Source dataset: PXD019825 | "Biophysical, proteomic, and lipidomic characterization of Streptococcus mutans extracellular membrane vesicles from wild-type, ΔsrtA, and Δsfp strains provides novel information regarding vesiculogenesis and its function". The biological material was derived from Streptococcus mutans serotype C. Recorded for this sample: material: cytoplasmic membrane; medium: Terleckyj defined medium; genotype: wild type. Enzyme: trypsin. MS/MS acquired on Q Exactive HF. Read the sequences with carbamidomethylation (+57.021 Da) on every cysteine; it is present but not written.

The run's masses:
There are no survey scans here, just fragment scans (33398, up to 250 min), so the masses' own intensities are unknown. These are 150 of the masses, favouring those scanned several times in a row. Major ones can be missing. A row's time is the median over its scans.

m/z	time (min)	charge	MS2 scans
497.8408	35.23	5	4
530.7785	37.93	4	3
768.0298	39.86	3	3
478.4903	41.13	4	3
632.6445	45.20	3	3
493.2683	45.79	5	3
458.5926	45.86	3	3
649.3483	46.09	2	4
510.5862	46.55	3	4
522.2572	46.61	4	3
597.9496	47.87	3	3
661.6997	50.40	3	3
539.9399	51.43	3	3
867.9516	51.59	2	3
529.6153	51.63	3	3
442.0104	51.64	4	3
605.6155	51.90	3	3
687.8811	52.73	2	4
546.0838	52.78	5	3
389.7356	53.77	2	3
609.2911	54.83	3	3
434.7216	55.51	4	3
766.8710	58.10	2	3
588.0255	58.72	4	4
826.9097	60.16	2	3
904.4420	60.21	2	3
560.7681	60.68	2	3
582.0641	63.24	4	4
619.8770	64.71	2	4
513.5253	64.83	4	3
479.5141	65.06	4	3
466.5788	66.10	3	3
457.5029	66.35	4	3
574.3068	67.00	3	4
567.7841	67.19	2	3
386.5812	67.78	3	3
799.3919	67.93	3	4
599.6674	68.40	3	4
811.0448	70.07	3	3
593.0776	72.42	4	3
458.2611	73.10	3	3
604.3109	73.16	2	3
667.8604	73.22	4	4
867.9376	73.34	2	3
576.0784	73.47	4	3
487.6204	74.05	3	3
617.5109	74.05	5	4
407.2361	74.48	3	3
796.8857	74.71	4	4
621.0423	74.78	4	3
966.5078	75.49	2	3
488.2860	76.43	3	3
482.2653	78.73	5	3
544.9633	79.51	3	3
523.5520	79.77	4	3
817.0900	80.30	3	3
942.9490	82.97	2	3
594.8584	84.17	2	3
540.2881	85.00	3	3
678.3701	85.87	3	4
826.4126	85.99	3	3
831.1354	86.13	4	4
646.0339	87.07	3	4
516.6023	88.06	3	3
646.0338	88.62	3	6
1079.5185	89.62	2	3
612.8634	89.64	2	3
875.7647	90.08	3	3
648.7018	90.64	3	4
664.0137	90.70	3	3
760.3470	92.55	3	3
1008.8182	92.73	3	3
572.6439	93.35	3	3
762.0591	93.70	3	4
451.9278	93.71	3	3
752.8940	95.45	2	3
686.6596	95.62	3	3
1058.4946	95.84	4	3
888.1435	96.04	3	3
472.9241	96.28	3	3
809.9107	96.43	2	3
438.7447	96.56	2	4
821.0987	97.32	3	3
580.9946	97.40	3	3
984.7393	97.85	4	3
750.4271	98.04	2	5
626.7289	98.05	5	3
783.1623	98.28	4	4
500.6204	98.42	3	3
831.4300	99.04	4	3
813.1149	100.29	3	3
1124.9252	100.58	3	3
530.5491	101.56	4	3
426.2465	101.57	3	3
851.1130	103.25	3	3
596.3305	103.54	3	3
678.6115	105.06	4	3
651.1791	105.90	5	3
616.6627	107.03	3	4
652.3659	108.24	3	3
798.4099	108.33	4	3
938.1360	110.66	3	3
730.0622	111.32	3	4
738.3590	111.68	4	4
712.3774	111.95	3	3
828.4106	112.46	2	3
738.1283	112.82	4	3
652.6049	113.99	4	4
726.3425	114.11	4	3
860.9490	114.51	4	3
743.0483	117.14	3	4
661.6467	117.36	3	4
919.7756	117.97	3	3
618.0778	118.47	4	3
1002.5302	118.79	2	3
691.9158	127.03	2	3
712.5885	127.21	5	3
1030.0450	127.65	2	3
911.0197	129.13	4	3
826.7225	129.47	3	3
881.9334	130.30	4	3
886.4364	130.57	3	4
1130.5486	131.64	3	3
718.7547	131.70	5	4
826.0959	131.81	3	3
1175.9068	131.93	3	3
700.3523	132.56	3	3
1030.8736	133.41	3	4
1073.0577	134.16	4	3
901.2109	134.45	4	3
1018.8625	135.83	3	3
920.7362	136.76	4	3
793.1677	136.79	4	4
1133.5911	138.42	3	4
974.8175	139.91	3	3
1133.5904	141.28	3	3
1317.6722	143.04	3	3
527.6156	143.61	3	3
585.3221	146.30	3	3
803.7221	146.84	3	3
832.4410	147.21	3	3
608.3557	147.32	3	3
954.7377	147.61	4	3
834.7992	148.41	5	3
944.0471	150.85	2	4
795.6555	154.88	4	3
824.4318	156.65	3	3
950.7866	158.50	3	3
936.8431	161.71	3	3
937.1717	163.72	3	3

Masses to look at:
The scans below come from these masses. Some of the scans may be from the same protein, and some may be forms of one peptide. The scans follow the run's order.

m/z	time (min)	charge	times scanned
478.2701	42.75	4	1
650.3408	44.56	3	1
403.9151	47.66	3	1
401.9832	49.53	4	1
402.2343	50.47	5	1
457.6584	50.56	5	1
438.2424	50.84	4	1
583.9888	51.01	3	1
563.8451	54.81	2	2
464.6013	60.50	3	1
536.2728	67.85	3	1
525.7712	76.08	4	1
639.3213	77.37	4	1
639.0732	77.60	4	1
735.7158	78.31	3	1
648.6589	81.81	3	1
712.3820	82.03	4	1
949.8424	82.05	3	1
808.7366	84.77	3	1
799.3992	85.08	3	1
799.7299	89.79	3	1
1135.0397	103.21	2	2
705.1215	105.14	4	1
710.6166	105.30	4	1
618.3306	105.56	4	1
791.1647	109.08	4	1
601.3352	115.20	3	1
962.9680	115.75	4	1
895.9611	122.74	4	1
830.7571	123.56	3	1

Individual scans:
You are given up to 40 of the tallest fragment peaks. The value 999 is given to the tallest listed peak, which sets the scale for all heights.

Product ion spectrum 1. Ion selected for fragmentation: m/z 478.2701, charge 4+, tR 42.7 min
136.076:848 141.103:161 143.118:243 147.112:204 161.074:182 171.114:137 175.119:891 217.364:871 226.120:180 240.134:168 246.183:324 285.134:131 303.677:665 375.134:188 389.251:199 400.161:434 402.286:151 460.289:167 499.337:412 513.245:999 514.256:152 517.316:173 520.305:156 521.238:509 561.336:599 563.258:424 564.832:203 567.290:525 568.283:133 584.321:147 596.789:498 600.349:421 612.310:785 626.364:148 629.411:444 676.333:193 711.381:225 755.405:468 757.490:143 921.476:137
Annotation: y1 175.119; b2 285.134; b3 400.161; y3 402.286; b4 513.245; y9-H2O++ 520.305; y10++ 564.832; b11-H2O++ 568.283; a5 584.321; y11++ 600.349; b5 612.310; y5 629.411; b6 711.381; y6 757.490
Suggested sequence: HFDIVVAAEGNKNIVKR
Certainty: 99%
Protein: Signal peptidase I (lepB, A0AAX1K2A8)

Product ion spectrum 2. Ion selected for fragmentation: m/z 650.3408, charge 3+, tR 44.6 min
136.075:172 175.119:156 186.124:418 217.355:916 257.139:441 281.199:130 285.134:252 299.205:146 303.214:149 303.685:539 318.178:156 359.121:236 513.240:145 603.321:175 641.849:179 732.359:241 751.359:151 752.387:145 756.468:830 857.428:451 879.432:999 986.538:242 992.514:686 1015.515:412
Annotation: y1 175.119; b2 186.124; b3-H2O 281.199; b3 299.205; y2 303.214; int DQD 359.121; y5 603.321; y6 732.359; b8 857.428; y7 879.432; y8 992.514
Suggested sequence: GKITVDQDVIFENGEKR via the M+1 peak
Certainty: 99%
Protein: Methionine import ATP-binding protein MetN (metN, Q93DA2)

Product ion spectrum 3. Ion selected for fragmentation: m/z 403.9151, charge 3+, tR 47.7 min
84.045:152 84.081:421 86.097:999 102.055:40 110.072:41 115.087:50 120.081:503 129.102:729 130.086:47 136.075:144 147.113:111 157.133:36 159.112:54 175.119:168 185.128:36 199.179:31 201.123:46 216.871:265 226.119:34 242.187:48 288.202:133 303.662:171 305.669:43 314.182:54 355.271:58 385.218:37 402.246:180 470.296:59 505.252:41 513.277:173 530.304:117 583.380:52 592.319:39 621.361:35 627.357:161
Annotation: immonium Q-NH3 84.045; immonium K-NH3 84.081; immonium L/I 86.097; y1 175.119; int PQ 226.119; b2 242.187; y2 288.202; y5-NH3++ 305.669; y5++ 314.182; b3 355.271; y3-NH3 385.218; y3 402.246; int KLID 470.296; y4-NH3 513.277; y4 530.304; b5 583.380; y5 627.357
Suggested sequence: LKLIDPQNIR
Certainty: 98%
Protein: FAD:protein FMN transferase (IGS65_002805, A0AAX1K3V2)

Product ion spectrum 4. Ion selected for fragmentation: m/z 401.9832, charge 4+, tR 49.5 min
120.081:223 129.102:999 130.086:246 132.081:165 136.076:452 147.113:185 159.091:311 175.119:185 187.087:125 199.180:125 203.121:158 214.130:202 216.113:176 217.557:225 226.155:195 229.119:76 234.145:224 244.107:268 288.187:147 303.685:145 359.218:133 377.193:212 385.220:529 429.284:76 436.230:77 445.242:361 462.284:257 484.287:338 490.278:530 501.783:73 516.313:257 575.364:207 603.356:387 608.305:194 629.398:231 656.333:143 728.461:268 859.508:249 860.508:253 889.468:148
Annotation: y1-H2O 129.102; y1-NH3 130.086; immonium Y 136.076; y1 147.113; b2 214.130; y2 234.145; y6++ 359.218; b3 377.193; int DRI 385.220; b8-NH3++ 436.230; y8++ 445.242; a4 462.284; int DRIV 484.287; b4 490.278; y9++ 501.783; a5 575.364; b5 603.356; y8 889.468
Suggested sequence: GRYLLLGDDRIVSK
Certainty: 99%
Protein: Signal peptidase I (lepB, A0AAX1K2A8)
Probably mixed in: VGWMVLSGPKK, charge 3, m/z 401.23; its peaks: y4 429.284; y5 516.313; y6 629.398; y7 728.461; y8 859.508

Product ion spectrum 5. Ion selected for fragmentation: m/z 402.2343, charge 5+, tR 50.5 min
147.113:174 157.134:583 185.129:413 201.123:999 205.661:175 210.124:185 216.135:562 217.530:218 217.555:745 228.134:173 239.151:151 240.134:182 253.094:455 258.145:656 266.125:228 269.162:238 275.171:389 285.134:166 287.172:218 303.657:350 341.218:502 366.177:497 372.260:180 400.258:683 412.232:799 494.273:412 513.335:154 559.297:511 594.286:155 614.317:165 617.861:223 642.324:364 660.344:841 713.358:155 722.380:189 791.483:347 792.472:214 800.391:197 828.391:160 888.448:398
Annotation: y1 147.113; int AI-CO 157.134; int AI 185.129; b2 216.135; int DH 253.094; y2-NH3 258.145; int HQ 266.125; b3-H2O 269.162; y2 275.171; int FH 285.134; b3 287.172; int LDH 366.177; a4 372.260; b4 400.258; y3 412.232; int KLDH 494.273; b5 513.335; y4 559.297; b11++ 617.861; y5-H2O 642.324; y5 660.344; y7 888.448
Suggested sequence: SKAIIKLDHIDITFHQK
Certainty: 99%
Protein: Methionine import ATP-binding protein MetN (metN, Q93DA2)

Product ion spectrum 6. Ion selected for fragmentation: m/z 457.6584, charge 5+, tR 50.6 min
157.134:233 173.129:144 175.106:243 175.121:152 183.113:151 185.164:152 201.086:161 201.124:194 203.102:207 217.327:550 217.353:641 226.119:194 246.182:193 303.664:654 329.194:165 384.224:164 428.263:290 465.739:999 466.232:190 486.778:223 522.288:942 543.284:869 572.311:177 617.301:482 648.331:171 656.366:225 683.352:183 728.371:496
Annotation: a2 175.106; b2 203.102; y2 246.182; b8++ 465.739; y9++ 486.778
Suggested sequence: TTSIKHFDIVVAAEGNKNIVK
Certainty: 90%
Protein: Signal peptidase I (lepB, A0AAX1K2A8)

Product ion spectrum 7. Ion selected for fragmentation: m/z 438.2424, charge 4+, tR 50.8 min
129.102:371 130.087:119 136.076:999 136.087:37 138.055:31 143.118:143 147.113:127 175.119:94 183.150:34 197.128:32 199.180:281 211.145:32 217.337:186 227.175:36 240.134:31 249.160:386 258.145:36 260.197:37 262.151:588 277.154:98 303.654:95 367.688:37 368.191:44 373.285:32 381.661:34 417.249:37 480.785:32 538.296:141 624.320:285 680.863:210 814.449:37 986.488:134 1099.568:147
Annotation: immonium Y 136.076; y1 175.119; int LL-CO 199.180; int LL 227.175; a2 249.160; y2 262.151; b2 277.154; y8++ 480.785; y9++ 538.296; y11++ 624.320; y12++ 680.863
Suggested sequence: YLLLGDDRIVSKDSR
Certainty: 99%
Protein: Signal peptidase I (lepB, A0AAX1K2A8)

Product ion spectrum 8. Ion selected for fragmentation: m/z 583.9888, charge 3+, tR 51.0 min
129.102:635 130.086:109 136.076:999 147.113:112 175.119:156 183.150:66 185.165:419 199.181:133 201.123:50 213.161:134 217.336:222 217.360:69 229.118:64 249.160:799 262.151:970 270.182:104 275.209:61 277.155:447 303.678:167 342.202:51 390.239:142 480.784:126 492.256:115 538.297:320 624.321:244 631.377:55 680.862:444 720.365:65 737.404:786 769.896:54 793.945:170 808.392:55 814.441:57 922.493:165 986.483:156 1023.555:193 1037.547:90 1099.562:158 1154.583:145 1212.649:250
Same neutral mass as scan 7, at another charge and at about the same time. Shared peaks include that scan's b2, y1, y2, y8++, y9++, y11++ and y12++.
Annotation: immonium Y 136.076; y1 175.119; a2 249.160; y2 262.151; b2 277.155; b3 390.239; y8++ 480.784; y9++ 538.297; y11++ 624.321; y12++ 680.862; y13++ 737.404; y14++ 793.945
Suggested sequence: YLLLGDDRIVSKDSR
Certainty: 99%
Protein: Signal peptidase I (lepB, A0AAX1K2A8)
Probably mixed in: VLGAAGQMTGYAAGIDKK, charge 3, m/z 584.31; its peaks: y1 147.113; b2 213.161; b3 270.182; y2 275.209; y6 631.377; y10 1023.555; y11 1154.583

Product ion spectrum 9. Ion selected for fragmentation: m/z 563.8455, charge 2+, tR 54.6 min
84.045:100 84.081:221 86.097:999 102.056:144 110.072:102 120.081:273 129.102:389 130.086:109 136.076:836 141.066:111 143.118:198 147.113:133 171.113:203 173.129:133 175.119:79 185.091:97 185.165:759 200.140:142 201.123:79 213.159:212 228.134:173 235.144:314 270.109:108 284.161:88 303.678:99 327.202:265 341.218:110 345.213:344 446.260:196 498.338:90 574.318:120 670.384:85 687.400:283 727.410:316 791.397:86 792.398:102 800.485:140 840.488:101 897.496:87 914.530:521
Annotation: immonium Q-NH3 84.045; immonium K-NH3 84.081; immonium L/I 86.097; y1-H2O 129.102; y1-NH3 130.086; y1 147.113; a2 185.165; int IN-CO 200.140; b2 213.159; int IN 228.134; b3 327.202; int INL 341.218; y3 345.213; y4 446.260; y5 574.318; y6 687.400; y7 800.485; y8-NH3 897.496; y8 914.530
Suggested sequence: VINLLQTPTK
Certainty: 99%
Protein: Methionine import ATP-binding protein MetN (metN, Q93DA2)
Probably mixed in: GTEIGGDIIPR, charge 2, m/z 564.31; its peaks: y1 175.119; y4 498.338; y6 670.384; y7 727.410; y8 840.488

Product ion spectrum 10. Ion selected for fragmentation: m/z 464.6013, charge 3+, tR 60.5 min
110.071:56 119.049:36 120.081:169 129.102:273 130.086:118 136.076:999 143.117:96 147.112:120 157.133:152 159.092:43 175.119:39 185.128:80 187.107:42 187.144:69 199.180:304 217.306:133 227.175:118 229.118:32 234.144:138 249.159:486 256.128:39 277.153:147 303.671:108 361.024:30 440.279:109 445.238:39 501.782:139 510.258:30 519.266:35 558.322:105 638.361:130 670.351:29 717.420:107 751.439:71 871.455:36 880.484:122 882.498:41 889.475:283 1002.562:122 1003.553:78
Relative to scan 4, this peptide measures about 213.12 Da lighter. Recurring here: that scan's y1, y2, y8, y8++ and y9++. Shifted by that mass: that scan's b4 to 277.153 (b2 here).
Annotation: y1-H2O 129.102; y1-NH3 130.086; immonium Y 136.076; y1 147.112; int VS 187.107; int LL-CO 199.180; int LL 227.175; y2 234.144; a2 249.159; b2 277.153; y8++ 445.238; y9++ 501.782; y10++ 558.322; y6 717.420; y8-H2O 871.455; y8 889.475; y9 1002.562
Suggested sequence: YLLLGDDRIVSK
Certainty: 99%
Protein: Signal peptidase I (lepB, A0AAX1K2A8)

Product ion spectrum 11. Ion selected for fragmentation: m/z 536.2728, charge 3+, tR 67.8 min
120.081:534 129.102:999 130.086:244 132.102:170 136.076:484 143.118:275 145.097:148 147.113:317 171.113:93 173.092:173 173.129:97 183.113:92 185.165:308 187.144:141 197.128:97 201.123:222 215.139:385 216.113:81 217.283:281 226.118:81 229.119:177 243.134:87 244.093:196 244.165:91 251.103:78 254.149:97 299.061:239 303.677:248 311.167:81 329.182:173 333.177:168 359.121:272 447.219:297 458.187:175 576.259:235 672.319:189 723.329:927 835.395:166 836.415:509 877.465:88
Annotation: immonium F 120.081; y1-H2O 129.102; y1-NH3 130.086; y1 147.113; int TV-CO 173.129; int TV-H2O 183.113; a2 187.144; b2-H2O 197.128; int TV 201.123; b2 215.139; int DQ 244.093; y3 333.177; int DQD 359.121; y4 447.219; int VDQD 458.187; y5 576.259; b6 672.319; y6 723.329; y7 836.415
Suggested sequence: ITVDQDVIFENGEK
Certainty: 99%
Protein: Methionine import ATP-binding protein MetN (metN, Q93DA2)

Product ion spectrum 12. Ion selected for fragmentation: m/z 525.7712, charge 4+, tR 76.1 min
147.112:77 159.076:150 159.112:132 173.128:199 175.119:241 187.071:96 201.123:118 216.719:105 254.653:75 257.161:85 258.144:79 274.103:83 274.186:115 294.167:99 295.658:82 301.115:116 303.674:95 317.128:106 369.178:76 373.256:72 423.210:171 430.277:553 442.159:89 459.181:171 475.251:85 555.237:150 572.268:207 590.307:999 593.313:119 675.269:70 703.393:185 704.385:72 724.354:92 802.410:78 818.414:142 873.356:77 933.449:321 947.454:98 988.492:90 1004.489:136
Annotation: y1 147.112; y2-H2O 257.161; y2-NH3 258.144; b2 294.167; b3 423.210; b5 593.313; b6 724.354; y8 988.492
Suggested sequence: RHEIGMIFQHFNLMAQK
Certainty: 90%
Protein: Methionine import ATP-binding protein MetN (metN, Q93DA2)
Probably mixed in: SADANIADDICGVVR, charge 3, m/z 525.92; its peaks: b2 159.076; y1 175.119; b3 274.103; y2 274.186; y3 373.256; y4 430.277; b5 459.181; b6 572.268; y5 590.307; y6 703.393; y7 818.414; b9 873.356; y8 933.449

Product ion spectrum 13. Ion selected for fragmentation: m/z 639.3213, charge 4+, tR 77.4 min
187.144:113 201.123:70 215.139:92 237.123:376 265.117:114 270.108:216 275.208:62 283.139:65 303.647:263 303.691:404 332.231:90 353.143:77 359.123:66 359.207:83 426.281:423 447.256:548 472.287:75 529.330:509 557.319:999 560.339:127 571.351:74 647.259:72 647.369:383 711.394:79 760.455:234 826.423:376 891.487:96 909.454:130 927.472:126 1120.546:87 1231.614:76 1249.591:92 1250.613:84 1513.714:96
Annotation: int TI-CO 187.144; int LS 201.123; int TI 215.139; int TY-CO 237.123; int TY 265.117; int PGD 270.108; y2 275.208; y3 332.231; b4 426.281; y4 447.256; a5 529.330; b5 557.319; y5 560.339; y6 647.369; b7 711.394; y7 760.455; b8 826.423; y8 891.487; b9-H2O 909.454; b9 927.472; y10 1120.546; y11-H2O 1231.614; y11 1249.591; y13 1513.714
Suggested sequence: RVIGMPGDTITYENDMLSIN(deam)GKK via the M+1 peak
Certainty: 90%
Protein: Signal peptidase I (lepB, A0AAX1K2A8)

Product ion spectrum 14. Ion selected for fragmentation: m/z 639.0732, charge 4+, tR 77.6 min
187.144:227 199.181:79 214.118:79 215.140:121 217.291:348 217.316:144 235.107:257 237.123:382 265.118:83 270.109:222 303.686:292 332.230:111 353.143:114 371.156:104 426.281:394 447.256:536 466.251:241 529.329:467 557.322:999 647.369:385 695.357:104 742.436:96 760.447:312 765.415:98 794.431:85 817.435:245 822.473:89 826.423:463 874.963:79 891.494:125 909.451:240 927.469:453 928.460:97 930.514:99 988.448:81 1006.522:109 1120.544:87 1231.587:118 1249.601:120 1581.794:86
Annotation: int TI-CO 187.144; int TI 215.140; int TY-CO 237.123; int TY 265.118; int PGD 270.109; y3 332.230; int PGDT 371.156; b4 426.281; y4 447.256; a5 529.329; b5 557.322; y6 647.369; y7-H2O 742.436; y7 760.447; b8 826.423; y8 891.494; b9-H2O 909.451; b9 927.469; y9 1006.522; y11-H2O 1231.587; y11 1249.601
Suggested sequence: RVIGMPGDTITYENDMLSIN(deam)GKK
Certainty: 98%
Protein: Signal peptidase I (lepB, A0AAX1K2A8)

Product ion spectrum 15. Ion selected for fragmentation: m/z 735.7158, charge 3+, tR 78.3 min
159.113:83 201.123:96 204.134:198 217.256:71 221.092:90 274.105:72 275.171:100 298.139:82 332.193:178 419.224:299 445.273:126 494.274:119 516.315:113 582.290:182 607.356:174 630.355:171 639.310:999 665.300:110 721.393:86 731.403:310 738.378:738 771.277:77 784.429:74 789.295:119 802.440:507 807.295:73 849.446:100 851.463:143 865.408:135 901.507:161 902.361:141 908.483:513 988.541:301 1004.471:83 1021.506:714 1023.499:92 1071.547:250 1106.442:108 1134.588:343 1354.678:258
Annotation: int VT 201.123; y2 204.134; int YG 221.092; y3 275.171; y4 332.193; y5 419.224; b5 494.274; y6 582.290; b6 607.356; y7 639.310; b7 721.393; y8 738.378; y9 851.463; y10 908.483; b10-NH3 1004.471; b10 1021.506; y11 1071.547; b11 1134.588; b13 1354.678
Suggested sequence: GVTVHINQGDIYGIVGYSGAGK
Certainty: 99%
Protein: Methionine import ATP-binding protein MetN (metN, Q93DA2)
Probably mixed in: SGETEDSTIADISVATNAGQIK, charge 3, m/z 736.36; its peaks: b3 274.105; y4 445.273; y5 516.315; y6 630.355; y7 731.403; y8 802.440; b8 807.295; y9 901.507; y10 988.541; b11 1106.442

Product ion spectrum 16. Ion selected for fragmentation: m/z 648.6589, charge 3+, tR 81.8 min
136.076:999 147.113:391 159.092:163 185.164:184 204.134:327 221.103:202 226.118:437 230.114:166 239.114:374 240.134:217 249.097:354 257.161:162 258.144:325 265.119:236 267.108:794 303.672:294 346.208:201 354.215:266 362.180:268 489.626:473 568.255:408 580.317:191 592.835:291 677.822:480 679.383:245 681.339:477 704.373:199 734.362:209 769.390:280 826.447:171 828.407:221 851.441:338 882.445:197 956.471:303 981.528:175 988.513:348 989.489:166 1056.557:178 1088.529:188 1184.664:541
Compared with scan 12, the neutral mass is about 156.10 Da lighter. Shared peaks include that scan's y1 and y8. Moved by the same mass: that scan's b3 to 267.108 (b2 here), b6 to 568.255 (b5 here).
Annotation: y1 147.113; a2 239.114; b2-H2O 249.097; y2-H2O 257.161; y2-NH3 258.144; b2 267.108; y3 346.208; b3-H2O 362.180; b5 568.255; b11++ 677.822; b6 681.339; y6 704.373; b12++ 734.362; b7 828.407; y7 851.441; b8 956.471; y8 988.513
Suggested sequence: HEIGMIFQHFNLMAQK
Certainty: 99%
Protein: Methionine import ATP-binding protein MetN (metN, Q93DA2)

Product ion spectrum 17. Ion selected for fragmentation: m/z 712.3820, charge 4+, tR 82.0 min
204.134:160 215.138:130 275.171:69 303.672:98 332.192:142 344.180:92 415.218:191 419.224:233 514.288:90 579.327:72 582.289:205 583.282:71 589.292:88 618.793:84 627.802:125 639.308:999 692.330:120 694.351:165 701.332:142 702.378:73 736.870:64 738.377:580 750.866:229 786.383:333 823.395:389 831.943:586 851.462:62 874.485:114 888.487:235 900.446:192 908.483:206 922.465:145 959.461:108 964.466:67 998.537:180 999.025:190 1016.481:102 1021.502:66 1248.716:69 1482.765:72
Compared with scan 15, this peptide measures about 641.37 Da heavier. Recurring here: that scan's y3, y4, y5, y6, y7, y8, y9 and y10.
Annotation: y2 204.134; b2 215.138; y3 275.171; y4 332.192; b3 344.180; b4 415.218; y5 419.224; b5 514.288; y6 582.289; y7 639.308; y8 738.377; b16++ 831.943; y9 851.462; b17++ 888.487; y10 908.483; b19++ 998.537
Suggested sequence: TIEAVKGVTVHINQGDIYGIVGYSGAGK
Certainty: 99%
Protein: Methionine import ATP-binding protein MetN (metN, Q93DA2)
Probably mixed in: VREMTLNDGHTFVALDQVEDEFKR, charge 4, m/z 713.10; its peaks: y4 579.327; y5 694.351; y6 823.395; y7 922.465; b8 959.461; b9 1016.481

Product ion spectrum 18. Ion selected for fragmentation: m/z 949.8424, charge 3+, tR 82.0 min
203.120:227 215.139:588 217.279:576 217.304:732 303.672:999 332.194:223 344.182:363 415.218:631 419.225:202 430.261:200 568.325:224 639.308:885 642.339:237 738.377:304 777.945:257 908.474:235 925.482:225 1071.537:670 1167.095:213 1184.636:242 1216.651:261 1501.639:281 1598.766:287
Annotation: b2 215.139; y4 332.194; b3 344.182; b4 415.218; y5 419.225; b11++ 568.325; y7 639.308; y8 738.377; y10 908.474; y11 1071.537; y12 1184.636; y24++ 1216.651; y16 1598.766
Suggested sequence: TIEAVKGVTVHINQGDIYGIVGYSGAGK via the M+1 peak
Certainty: 90%
Protein: Methionine import ATP-binding protein MetN (metN, Q93DA2)

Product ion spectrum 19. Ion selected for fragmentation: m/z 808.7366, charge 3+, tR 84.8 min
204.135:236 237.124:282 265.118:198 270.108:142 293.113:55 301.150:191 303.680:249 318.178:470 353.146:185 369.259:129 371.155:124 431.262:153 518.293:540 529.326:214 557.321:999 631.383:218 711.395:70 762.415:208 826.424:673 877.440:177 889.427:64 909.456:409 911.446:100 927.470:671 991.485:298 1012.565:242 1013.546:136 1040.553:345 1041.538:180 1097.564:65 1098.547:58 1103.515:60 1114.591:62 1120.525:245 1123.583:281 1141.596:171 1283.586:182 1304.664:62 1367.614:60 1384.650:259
Compared with scan 14, the neutral mass is about 129.08 Da lighter. The peaks in common include scan 14's b5, b8 and b9. Moved by the same mass: scan 14's y4 to 318.178 (y3 here), y6 to 518.293 (y5 here), y7 to 631.383 (y6 here), y8 to 762.415 (y7 here), y9 to 877.440 (y8 here).
Annotation: y2 204.135; int TY-CO 237.124; int TY 265.118; int PGD 270.108; int YE 293.113; y3-NH3 301.150; y3 318.178; b3 369.259; int PGDT 371.155; y4 431.262; y5 518.293; a5 529.326; b5 557.321; y6 631.383; b7 711.395; y7 762.415; b8 826.424; y8 877.440; b9-H2O 909.456; b9 927.470; y9 991.485; a10 1012.565; b10 1040.553; y10-NH3 1103.515; y10 1120.525; b11-H2O 1123.583; b11 1141.596; y11 1283.586; b12 1304.664; y12-NH3 1367.614; y12 1384.650
Suggested sequence: RVIGMPGDTITYENDMLSINGK
Certainty: 99%
Protein: Signal peptidase I (lepB, A0AAX1K2A8)

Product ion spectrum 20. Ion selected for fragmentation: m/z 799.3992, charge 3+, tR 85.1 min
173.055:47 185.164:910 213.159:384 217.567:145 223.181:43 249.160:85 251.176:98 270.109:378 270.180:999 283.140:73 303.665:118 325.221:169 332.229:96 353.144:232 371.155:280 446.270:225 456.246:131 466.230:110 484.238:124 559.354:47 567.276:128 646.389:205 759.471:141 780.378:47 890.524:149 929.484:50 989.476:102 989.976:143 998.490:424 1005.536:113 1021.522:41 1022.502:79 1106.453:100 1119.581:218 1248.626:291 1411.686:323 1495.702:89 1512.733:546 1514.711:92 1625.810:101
Annotation: int GD 173.055; a2 185.164; b2 213.159; int PGD 270.109; b3 270.180; y3 332.229; int PGDT 371.155; y4 446.270; int PGDTI 484.238; y5 559.354; y6 646.389; y7 759.471; y18-H2O++ 989.476; y18-NH3++ 989.976; y18++ 998.490; y9 1005.536; y10 1119.581; y11 1248.626; y12 1411.686; y13-NH3 1495.702; y13 1512.733; y14 1625.810
Suggested sequence: VIGMPGDTITYENDMLSINGKK
Certainty: 99%
Protein: Signal peptidase I (lepB, A0AAX1K2A8)

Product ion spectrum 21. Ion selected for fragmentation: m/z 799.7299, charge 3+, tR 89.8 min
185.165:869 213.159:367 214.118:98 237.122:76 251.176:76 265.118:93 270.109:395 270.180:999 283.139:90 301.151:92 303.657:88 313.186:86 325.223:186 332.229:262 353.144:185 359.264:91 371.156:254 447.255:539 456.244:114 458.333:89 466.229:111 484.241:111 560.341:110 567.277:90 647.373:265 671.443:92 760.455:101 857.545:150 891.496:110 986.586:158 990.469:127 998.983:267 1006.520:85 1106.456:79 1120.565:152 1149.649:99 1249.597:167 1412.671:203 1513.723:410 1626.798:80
Relative to scan 20, the neutral mass is about 0.99 Da heavier. Shared peaks include scan 20's b2, b3 and y3. Shifted by that mass: scan 20's y4 to 447.255, y5 to 560.341, y6 to 647.373, y7 to 760.455, y9 to 1006.520.
Annotation: a2 185.165; b2 213.159; int TY-CO 237.122; int TY 265.118; int PGD 270.109; b3 270.180; int N(deam)GK 301.151; y3 332.229; int PGDT 371.156; y4 447.255; int PGDTI 484.241; y5 560.341; y6 647.373; y7 760.455; y8 891.496; y18-NH3++ 990.469; y18++ 998.983; y9 1006.520; y10 1120.565; y11 1249.597; y12 1412.671; y13 1513.723; y14 1626.798
Suggested sequence: VIGMPGDTITYENDMLSIN(deam)GKK
Certainty: 99%
Protein: Signal peptidase I (lepB, A0AAX1K2A8)

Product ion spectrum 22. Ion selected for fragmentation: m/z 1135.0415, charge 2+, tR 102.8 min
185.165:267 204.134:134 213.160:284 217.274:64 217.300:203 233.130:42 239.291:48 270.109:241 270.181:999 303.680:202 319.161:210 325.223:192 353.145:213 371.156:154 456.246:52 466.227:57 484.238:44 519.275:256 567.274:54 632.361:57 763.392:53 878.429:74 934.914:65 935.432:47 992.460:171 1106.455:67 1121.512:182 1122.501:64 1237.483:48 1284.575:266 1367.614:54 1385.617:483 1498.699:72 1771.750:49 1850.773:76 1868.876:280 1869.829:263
Relative to scan 21, this peptide measures about 128.10 Da lighter. The peaks in common include that scan's b2 and b3. Shifted by that mass: scan 21's y3 to 204.134 (y2 here), y4 to 319.161 (y3 here), y6 to 519.275 (y5 here), y7 to 632.361 (y6 here), y8 to 763.392 (y7 here).
Annotation: a2 185.165; y2 204.134; b2 213.160; int PGD 270.109; b3 270.181; y3 319.161; int PGDT 371.156; int PGDTI 484.238; y5 519.275; y6 632.361; y7 763.392; y8 878.429; y9 992.460; y10 1121.512; y11 1284.575; y12-H2O 1367.614; y12 1385.617; y13 1498.699; y17 1868.876
Suggested sequence: VIGMPGDTITYENDMLSIN(deam)GK
Certainty: 99%
Protein: Signal peptidase I (lepB, A0AAX1K2A8)

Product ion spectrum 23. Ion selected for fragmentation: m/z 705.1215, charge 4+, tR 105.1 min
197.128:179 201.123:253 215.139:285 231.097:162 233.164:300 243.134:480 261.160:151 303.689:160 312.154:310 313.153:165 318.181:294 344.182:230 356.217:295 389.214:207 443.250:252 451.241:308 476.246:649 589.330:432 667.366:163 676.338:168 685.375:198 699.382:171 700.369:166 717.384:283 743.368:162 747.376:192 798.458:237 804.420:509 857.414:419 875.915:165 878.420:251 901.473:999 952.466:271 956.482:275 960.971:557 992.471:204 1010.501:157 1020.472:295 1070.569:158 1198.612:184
Annotation: int LT-H2O 197.128; b2 201.123; int LT 215.139; int TE 231.097; int EL 243.134; b3-H2O 312.154; int PSQ 313.153; int TEL 344.182; int ELL 356.217; y4 389.214; b4 443.250; y9++ 451.241; y5 476.246; y6 589.330; b6-H2O 667.366; b6 685.375; y7-H2O 699.382; y7 717.384; b7 798.458; y8 804.420; y16++ 875.915; y9 901.473; y18-NH3++ 952.466; y18++ 960.971; y19++ 1010.501
Suggested sequence: VTELLELVGLTDRAENYPSQLSGGQK
Certainty: 90%
Protein: Methionine import ATP-binding protein MetN (metN, Q93DA2)
Probably mixed in: LFGIPVSGTHAHALVQAYGNDYDAFMAYAGTHK, charge 5, m/z 705.34; its peaks: b2 261.160; b3 318.181; y6 676.338; y7 747.376; y8 878.420

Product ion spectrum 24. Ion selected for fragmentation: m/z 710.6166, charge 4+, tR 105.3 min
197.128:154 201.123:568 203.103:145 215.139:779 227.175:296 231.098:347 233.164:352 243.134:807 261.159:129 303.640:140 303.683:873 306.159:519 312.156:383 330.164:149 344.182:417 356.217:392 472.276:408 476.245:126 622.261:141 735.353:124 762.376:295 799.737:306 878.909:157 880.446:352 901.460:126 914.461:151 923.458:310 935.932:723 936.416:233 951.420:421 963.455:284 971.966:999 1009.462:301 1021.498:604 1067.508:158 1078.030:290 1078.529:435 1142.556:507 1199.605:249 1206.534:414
Annotation: b2 201.123; b3-H2O 312.156; b3 330.164; int TEL 344.182; int ELL 356.217; y5 476.245; y22+++ 799.737; y24+++ 880.446; y9 901.460; y18-NH3++ 963.455; y18++ 971.966; y19++ 1021.498; y20++ 1078.030; y20++ M+1 1078.529; y21++ 1142.556
Suggested sequence: VTELLELVGLTDRAENYPSQLSGGQK plus a sodium ion in place of a proton (+21.982 Da), site not determined
Certainty: 40%
Not ruled out: another sequence or form (60%)
Protein: Methionine import ATP-binding protein MetN (metN, Q93DA2), if the peptide is right

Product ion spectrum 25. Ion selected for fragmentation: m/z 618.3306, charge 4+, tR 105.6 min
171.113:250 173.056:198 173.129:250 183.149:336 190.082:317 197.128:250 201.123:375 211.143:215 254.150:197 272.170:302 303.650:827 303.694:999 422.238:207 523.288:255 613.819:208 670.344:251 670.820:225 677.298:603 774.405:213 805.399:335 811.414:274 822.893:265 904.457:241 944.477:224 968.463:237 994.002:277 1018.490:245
Annotation: b2 171.113; precursor-H2O++++ 613.819; y5 677.298; y6 805.399; y7 904.457; y15++ 944.477; y16++ 994.002
Suggested sequence: LGLTVVMITHEMQIVKDICNR
Certainty: 90%
Protein: Methionine import ATP-binding protein MetN (metN, Q93DA2)

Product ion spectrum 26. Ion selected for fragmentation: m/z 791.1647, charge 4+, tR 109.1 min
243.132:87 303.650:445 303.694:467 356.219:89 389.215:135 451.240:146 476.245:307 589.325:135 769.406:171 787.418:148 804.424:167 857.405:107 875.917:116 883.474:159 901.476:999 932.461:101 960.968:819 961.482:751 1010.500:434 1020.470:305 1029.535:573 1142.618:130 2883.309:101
Against scan 23, this peptide measures about 344.17 Da heavier. Recurring here: that scan's y5, y6, y8, y9, y9++, y16++, y18++ and y19++. Moved by the same mass: that scan's b4 to 787.418 (b7 here), b6 to 1029.535 (b9 here), b7 to 1142.618 (b10 here).
Annotation: int EL 243.132; int ELL 356.219; y4 389.215; y9++ 451.240; y5 476.245; y6 589.325; b7-H2O 769.406; b7 787.418; y8 804.424; y16++ 875.917; b8-NH3 883.474; y9 901.476; y17++ 932.461; y18++ 960.968; y19++ 1010.500; b9 1029.535; b10 1142.618
Suggested sequence: ESKVTELLELVGLTDRAENYPSQLSGGQK
Certainty: 90%
Protein: Methionine import ATP-binding protein MetN (metN, Q93DA2)

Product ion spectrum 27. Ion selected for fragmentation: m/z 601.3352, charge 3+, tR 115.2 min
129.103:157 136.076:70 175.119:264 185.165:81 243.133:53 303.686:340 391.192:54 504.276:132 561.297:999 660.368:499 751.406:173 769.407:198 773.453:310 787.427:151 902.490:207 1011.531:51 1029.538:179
Annotation: y1 175.119; int EL 243.133; y3 391.192; y4 504.276; y5 561.297; y6 660.368; b7-H2O 769.407; y7 773.453; b7 787.427; y8 902.490; b9-H2O 1011.531; b9 1029.538
Suggested sequence: ESKVTELLELVGLTDR
Certainty: 99%
Protein: Methionine import ATP-binding protein MetN (metN, Q93DA2)

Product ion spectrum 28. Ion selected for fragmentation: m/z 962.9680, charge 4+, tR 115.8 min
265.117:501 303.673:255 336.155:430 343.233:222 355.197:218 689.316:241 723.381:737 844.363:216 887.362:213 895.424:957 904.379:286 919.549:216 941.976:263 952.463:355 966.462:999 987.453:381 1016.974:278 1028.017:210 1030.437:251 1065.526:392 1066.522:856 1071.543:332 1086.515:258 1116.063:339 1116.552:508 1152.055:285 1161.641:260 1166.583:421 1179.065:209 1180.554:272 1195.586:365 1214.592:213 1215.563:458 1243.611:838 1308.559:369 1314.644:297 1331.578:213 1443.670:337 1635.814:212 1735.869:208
Annotation: b2 265.117; b3 336.155; y3 343.233; b7-NH3 887.362; b7 904.379; y8 919.549; y17++ 941.976; y19++ 1028.017; y20++ 1071.543; y11 1161.641; y22++ 1179.065; y32+++ 1195.586; y23++ 1214.592; b10 1308.559; y16 1735.869
Suggested sequence: TYAYNQYFQELASQSTAFTTDEQGNASFTIKVPK
Certainty: 90%
Protein: Signal peptidase I (lepB, A0AAX1K2A8)

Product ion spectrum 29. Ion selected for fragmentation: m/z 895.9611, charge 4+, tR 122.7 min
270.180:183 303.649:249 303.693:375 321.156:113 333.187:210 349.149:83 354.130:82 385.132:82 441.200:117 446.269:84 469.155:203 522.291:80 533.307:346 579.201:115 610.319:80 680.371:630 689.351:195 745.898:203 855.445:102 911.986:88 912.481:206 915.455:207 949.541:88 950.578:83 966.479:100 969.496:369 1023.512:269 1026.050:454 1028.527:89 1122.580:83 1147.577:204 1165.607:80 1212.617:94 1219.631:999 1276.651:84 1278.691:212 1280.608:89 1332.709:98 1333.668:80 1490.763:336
Annotation: b3 270.180; int FSN 349.149; y4 522.291; y14++ 855.445; y15++ 911.986; y15++ M+1 912.481; b9 915.455; y16++ 969.496; y17++ 1026.050; b10 1028.527; y22++ 1276.651
Suggested sequence: VAVMQEGSLIEEGSVLDIFSNPREDLTKDFIK via the M+1 peak
Certainty: 90%
Protein: Methionine import ATP-binding protein MetN (metN, Q93DA2)

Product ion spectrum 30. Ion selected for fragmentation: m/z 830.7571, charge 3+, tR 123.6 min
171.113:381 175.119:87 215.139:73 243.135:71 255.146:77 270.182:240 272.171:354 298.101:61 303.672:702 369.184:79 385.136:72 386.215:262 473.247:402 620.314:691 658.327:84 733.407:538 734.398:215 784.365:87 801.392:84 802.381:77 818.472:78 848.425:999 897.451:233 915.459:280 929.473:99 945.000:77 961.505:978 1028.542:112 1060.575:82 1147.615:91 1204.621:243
Annotation: b2 171.113; y1 175.119; int IE-CO 215.139; int IE 243.135; y2-NH3 255.146; b3 270.182; y2 272.171; y3-NH3 369.184; y3 386.215; y4 473.247; y5 620.314; b6 658.327; y6 733.407; b8-H2O 784.365; b8 802.381; y7 848.425; b9-H2O 897.451; b9 915.459; y8 961.505; b10 1028.542; y9 1060.575; y10 1147.615; y11 1204.621
Suggested sequence: VAVMQEGSLIEEGSVLDIFSNPR
Certainty: 99%
Protein: Methionine import ATP-binding protein MetN (metN, Q93DA2)

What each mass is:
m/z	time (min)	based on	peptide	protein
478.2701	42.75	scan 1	HFDIVVAAEGNKNIVKR	lepB
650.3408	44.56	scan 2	GKITVDQDVIFENGEKR via the M+1 peak	metN
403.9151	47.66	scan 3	LKLIDPQNIR	FAD:protein FMN transferase (A0AAX1K3V2)
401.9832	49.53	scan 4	GRYLLLGDDRIVSK	lepB
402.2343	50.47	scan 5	SKAIIKLDHIDITFHQK	metN
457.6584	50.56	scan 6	TTSIKHFDIVVAAEGNKNIVK	lepB
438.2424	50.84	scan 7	YLLLGDDRIVSKDSR	lepB
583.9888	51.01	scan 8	YLLLGDDRIVSKDSR	lepB
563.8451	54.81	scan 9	VINLLQTPTK	metN
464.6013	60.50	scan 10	YLLLGDDRIVSK	lepB
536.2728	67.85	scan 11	ITVDQDVIFENGEK	metN
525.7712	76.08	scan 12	RHEIGMIFQHFNLMAQK	metN
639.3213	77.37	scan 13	RVIGMPGDTITYENDMLSIN(deam)GKK via the M+1 peak	lepB
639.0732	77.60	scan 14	RVIGMPGDTITYENDMLSIN(deam)GKK	lepB
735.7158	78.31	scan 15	GVTVHINQGDIYGIVGYSGAGK	metN
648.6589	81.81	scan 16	HEIGMIFQHFNLMAQK	metN
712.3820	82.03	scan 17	TIEAVKGVTVHINQGDIYGIVGYSGAGK	metN
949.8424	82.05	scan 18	TIEAVKGVTVHINQGDIYGIVGYSGAGK via the M+1 peak	metN
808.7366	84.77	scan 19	RVIGMPGDTITYENDMLSINGK	lepB
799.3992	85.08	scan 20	VIGMPGDTITYENDMLSINGKK	lepB
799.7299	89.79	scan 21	VIGMPGDTITYENDMLSIN(deam)GKK	lepB
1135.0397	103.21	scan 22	VIGMPGDTITYENDMLSIN(deam)GK	lepB
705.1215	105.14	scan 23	VTELLELVGLTDRAENYPSQLSGGQK	metN
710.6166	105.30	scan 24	VTELLELVGLTDRAENYPSQLSGGQK, carrying a sodium ion in place of a proton (+21.982 Da) at an undetermined site (only a guess)	metN, if the peptide is right
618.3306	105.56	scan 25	LGLTVVMITHEMQIVKDICNR	metN
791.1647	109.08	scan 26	ESKVTELLELVGLTDRAENYPSQLSGGQK	metN
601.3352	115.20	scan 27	ESKVTELLELVGLTDR	metN
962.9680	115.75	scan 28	TYAYNQYFQELASQSTAFTTDEQGNASFTIKVPK	lepB
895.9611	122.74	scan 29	VAVMQEGSLIEEGSVLDIFSNPREDLTKDFIK via the M+1 peak	metN
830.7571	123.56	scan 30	VAVMQEGSLIEEGSVLDIFSNPR	metN

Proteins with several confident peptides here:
- Scans 1, 4, 6, 7, 8, 10, 13, 14, 19, 20, 21, 22 and 28: 10 peptides of Signal peptidase I (lepB, A0AAX1K2A8). These scans cover residues 51-94 and 115-165 of its 195 residues.
- Scans 2, 5, 9, 11, 12, 15, 16, 17, 18, 23, 25, 26, 27, 29 and 30: 14 peptides of Methionine import ATP-binding protein MetN (metN, Q93DA2). These scans cover residues 2-18, 21-48, 54-80, 90-106, 127-155 and 199-251 of its 354 residues. Scan 24 may belong here too.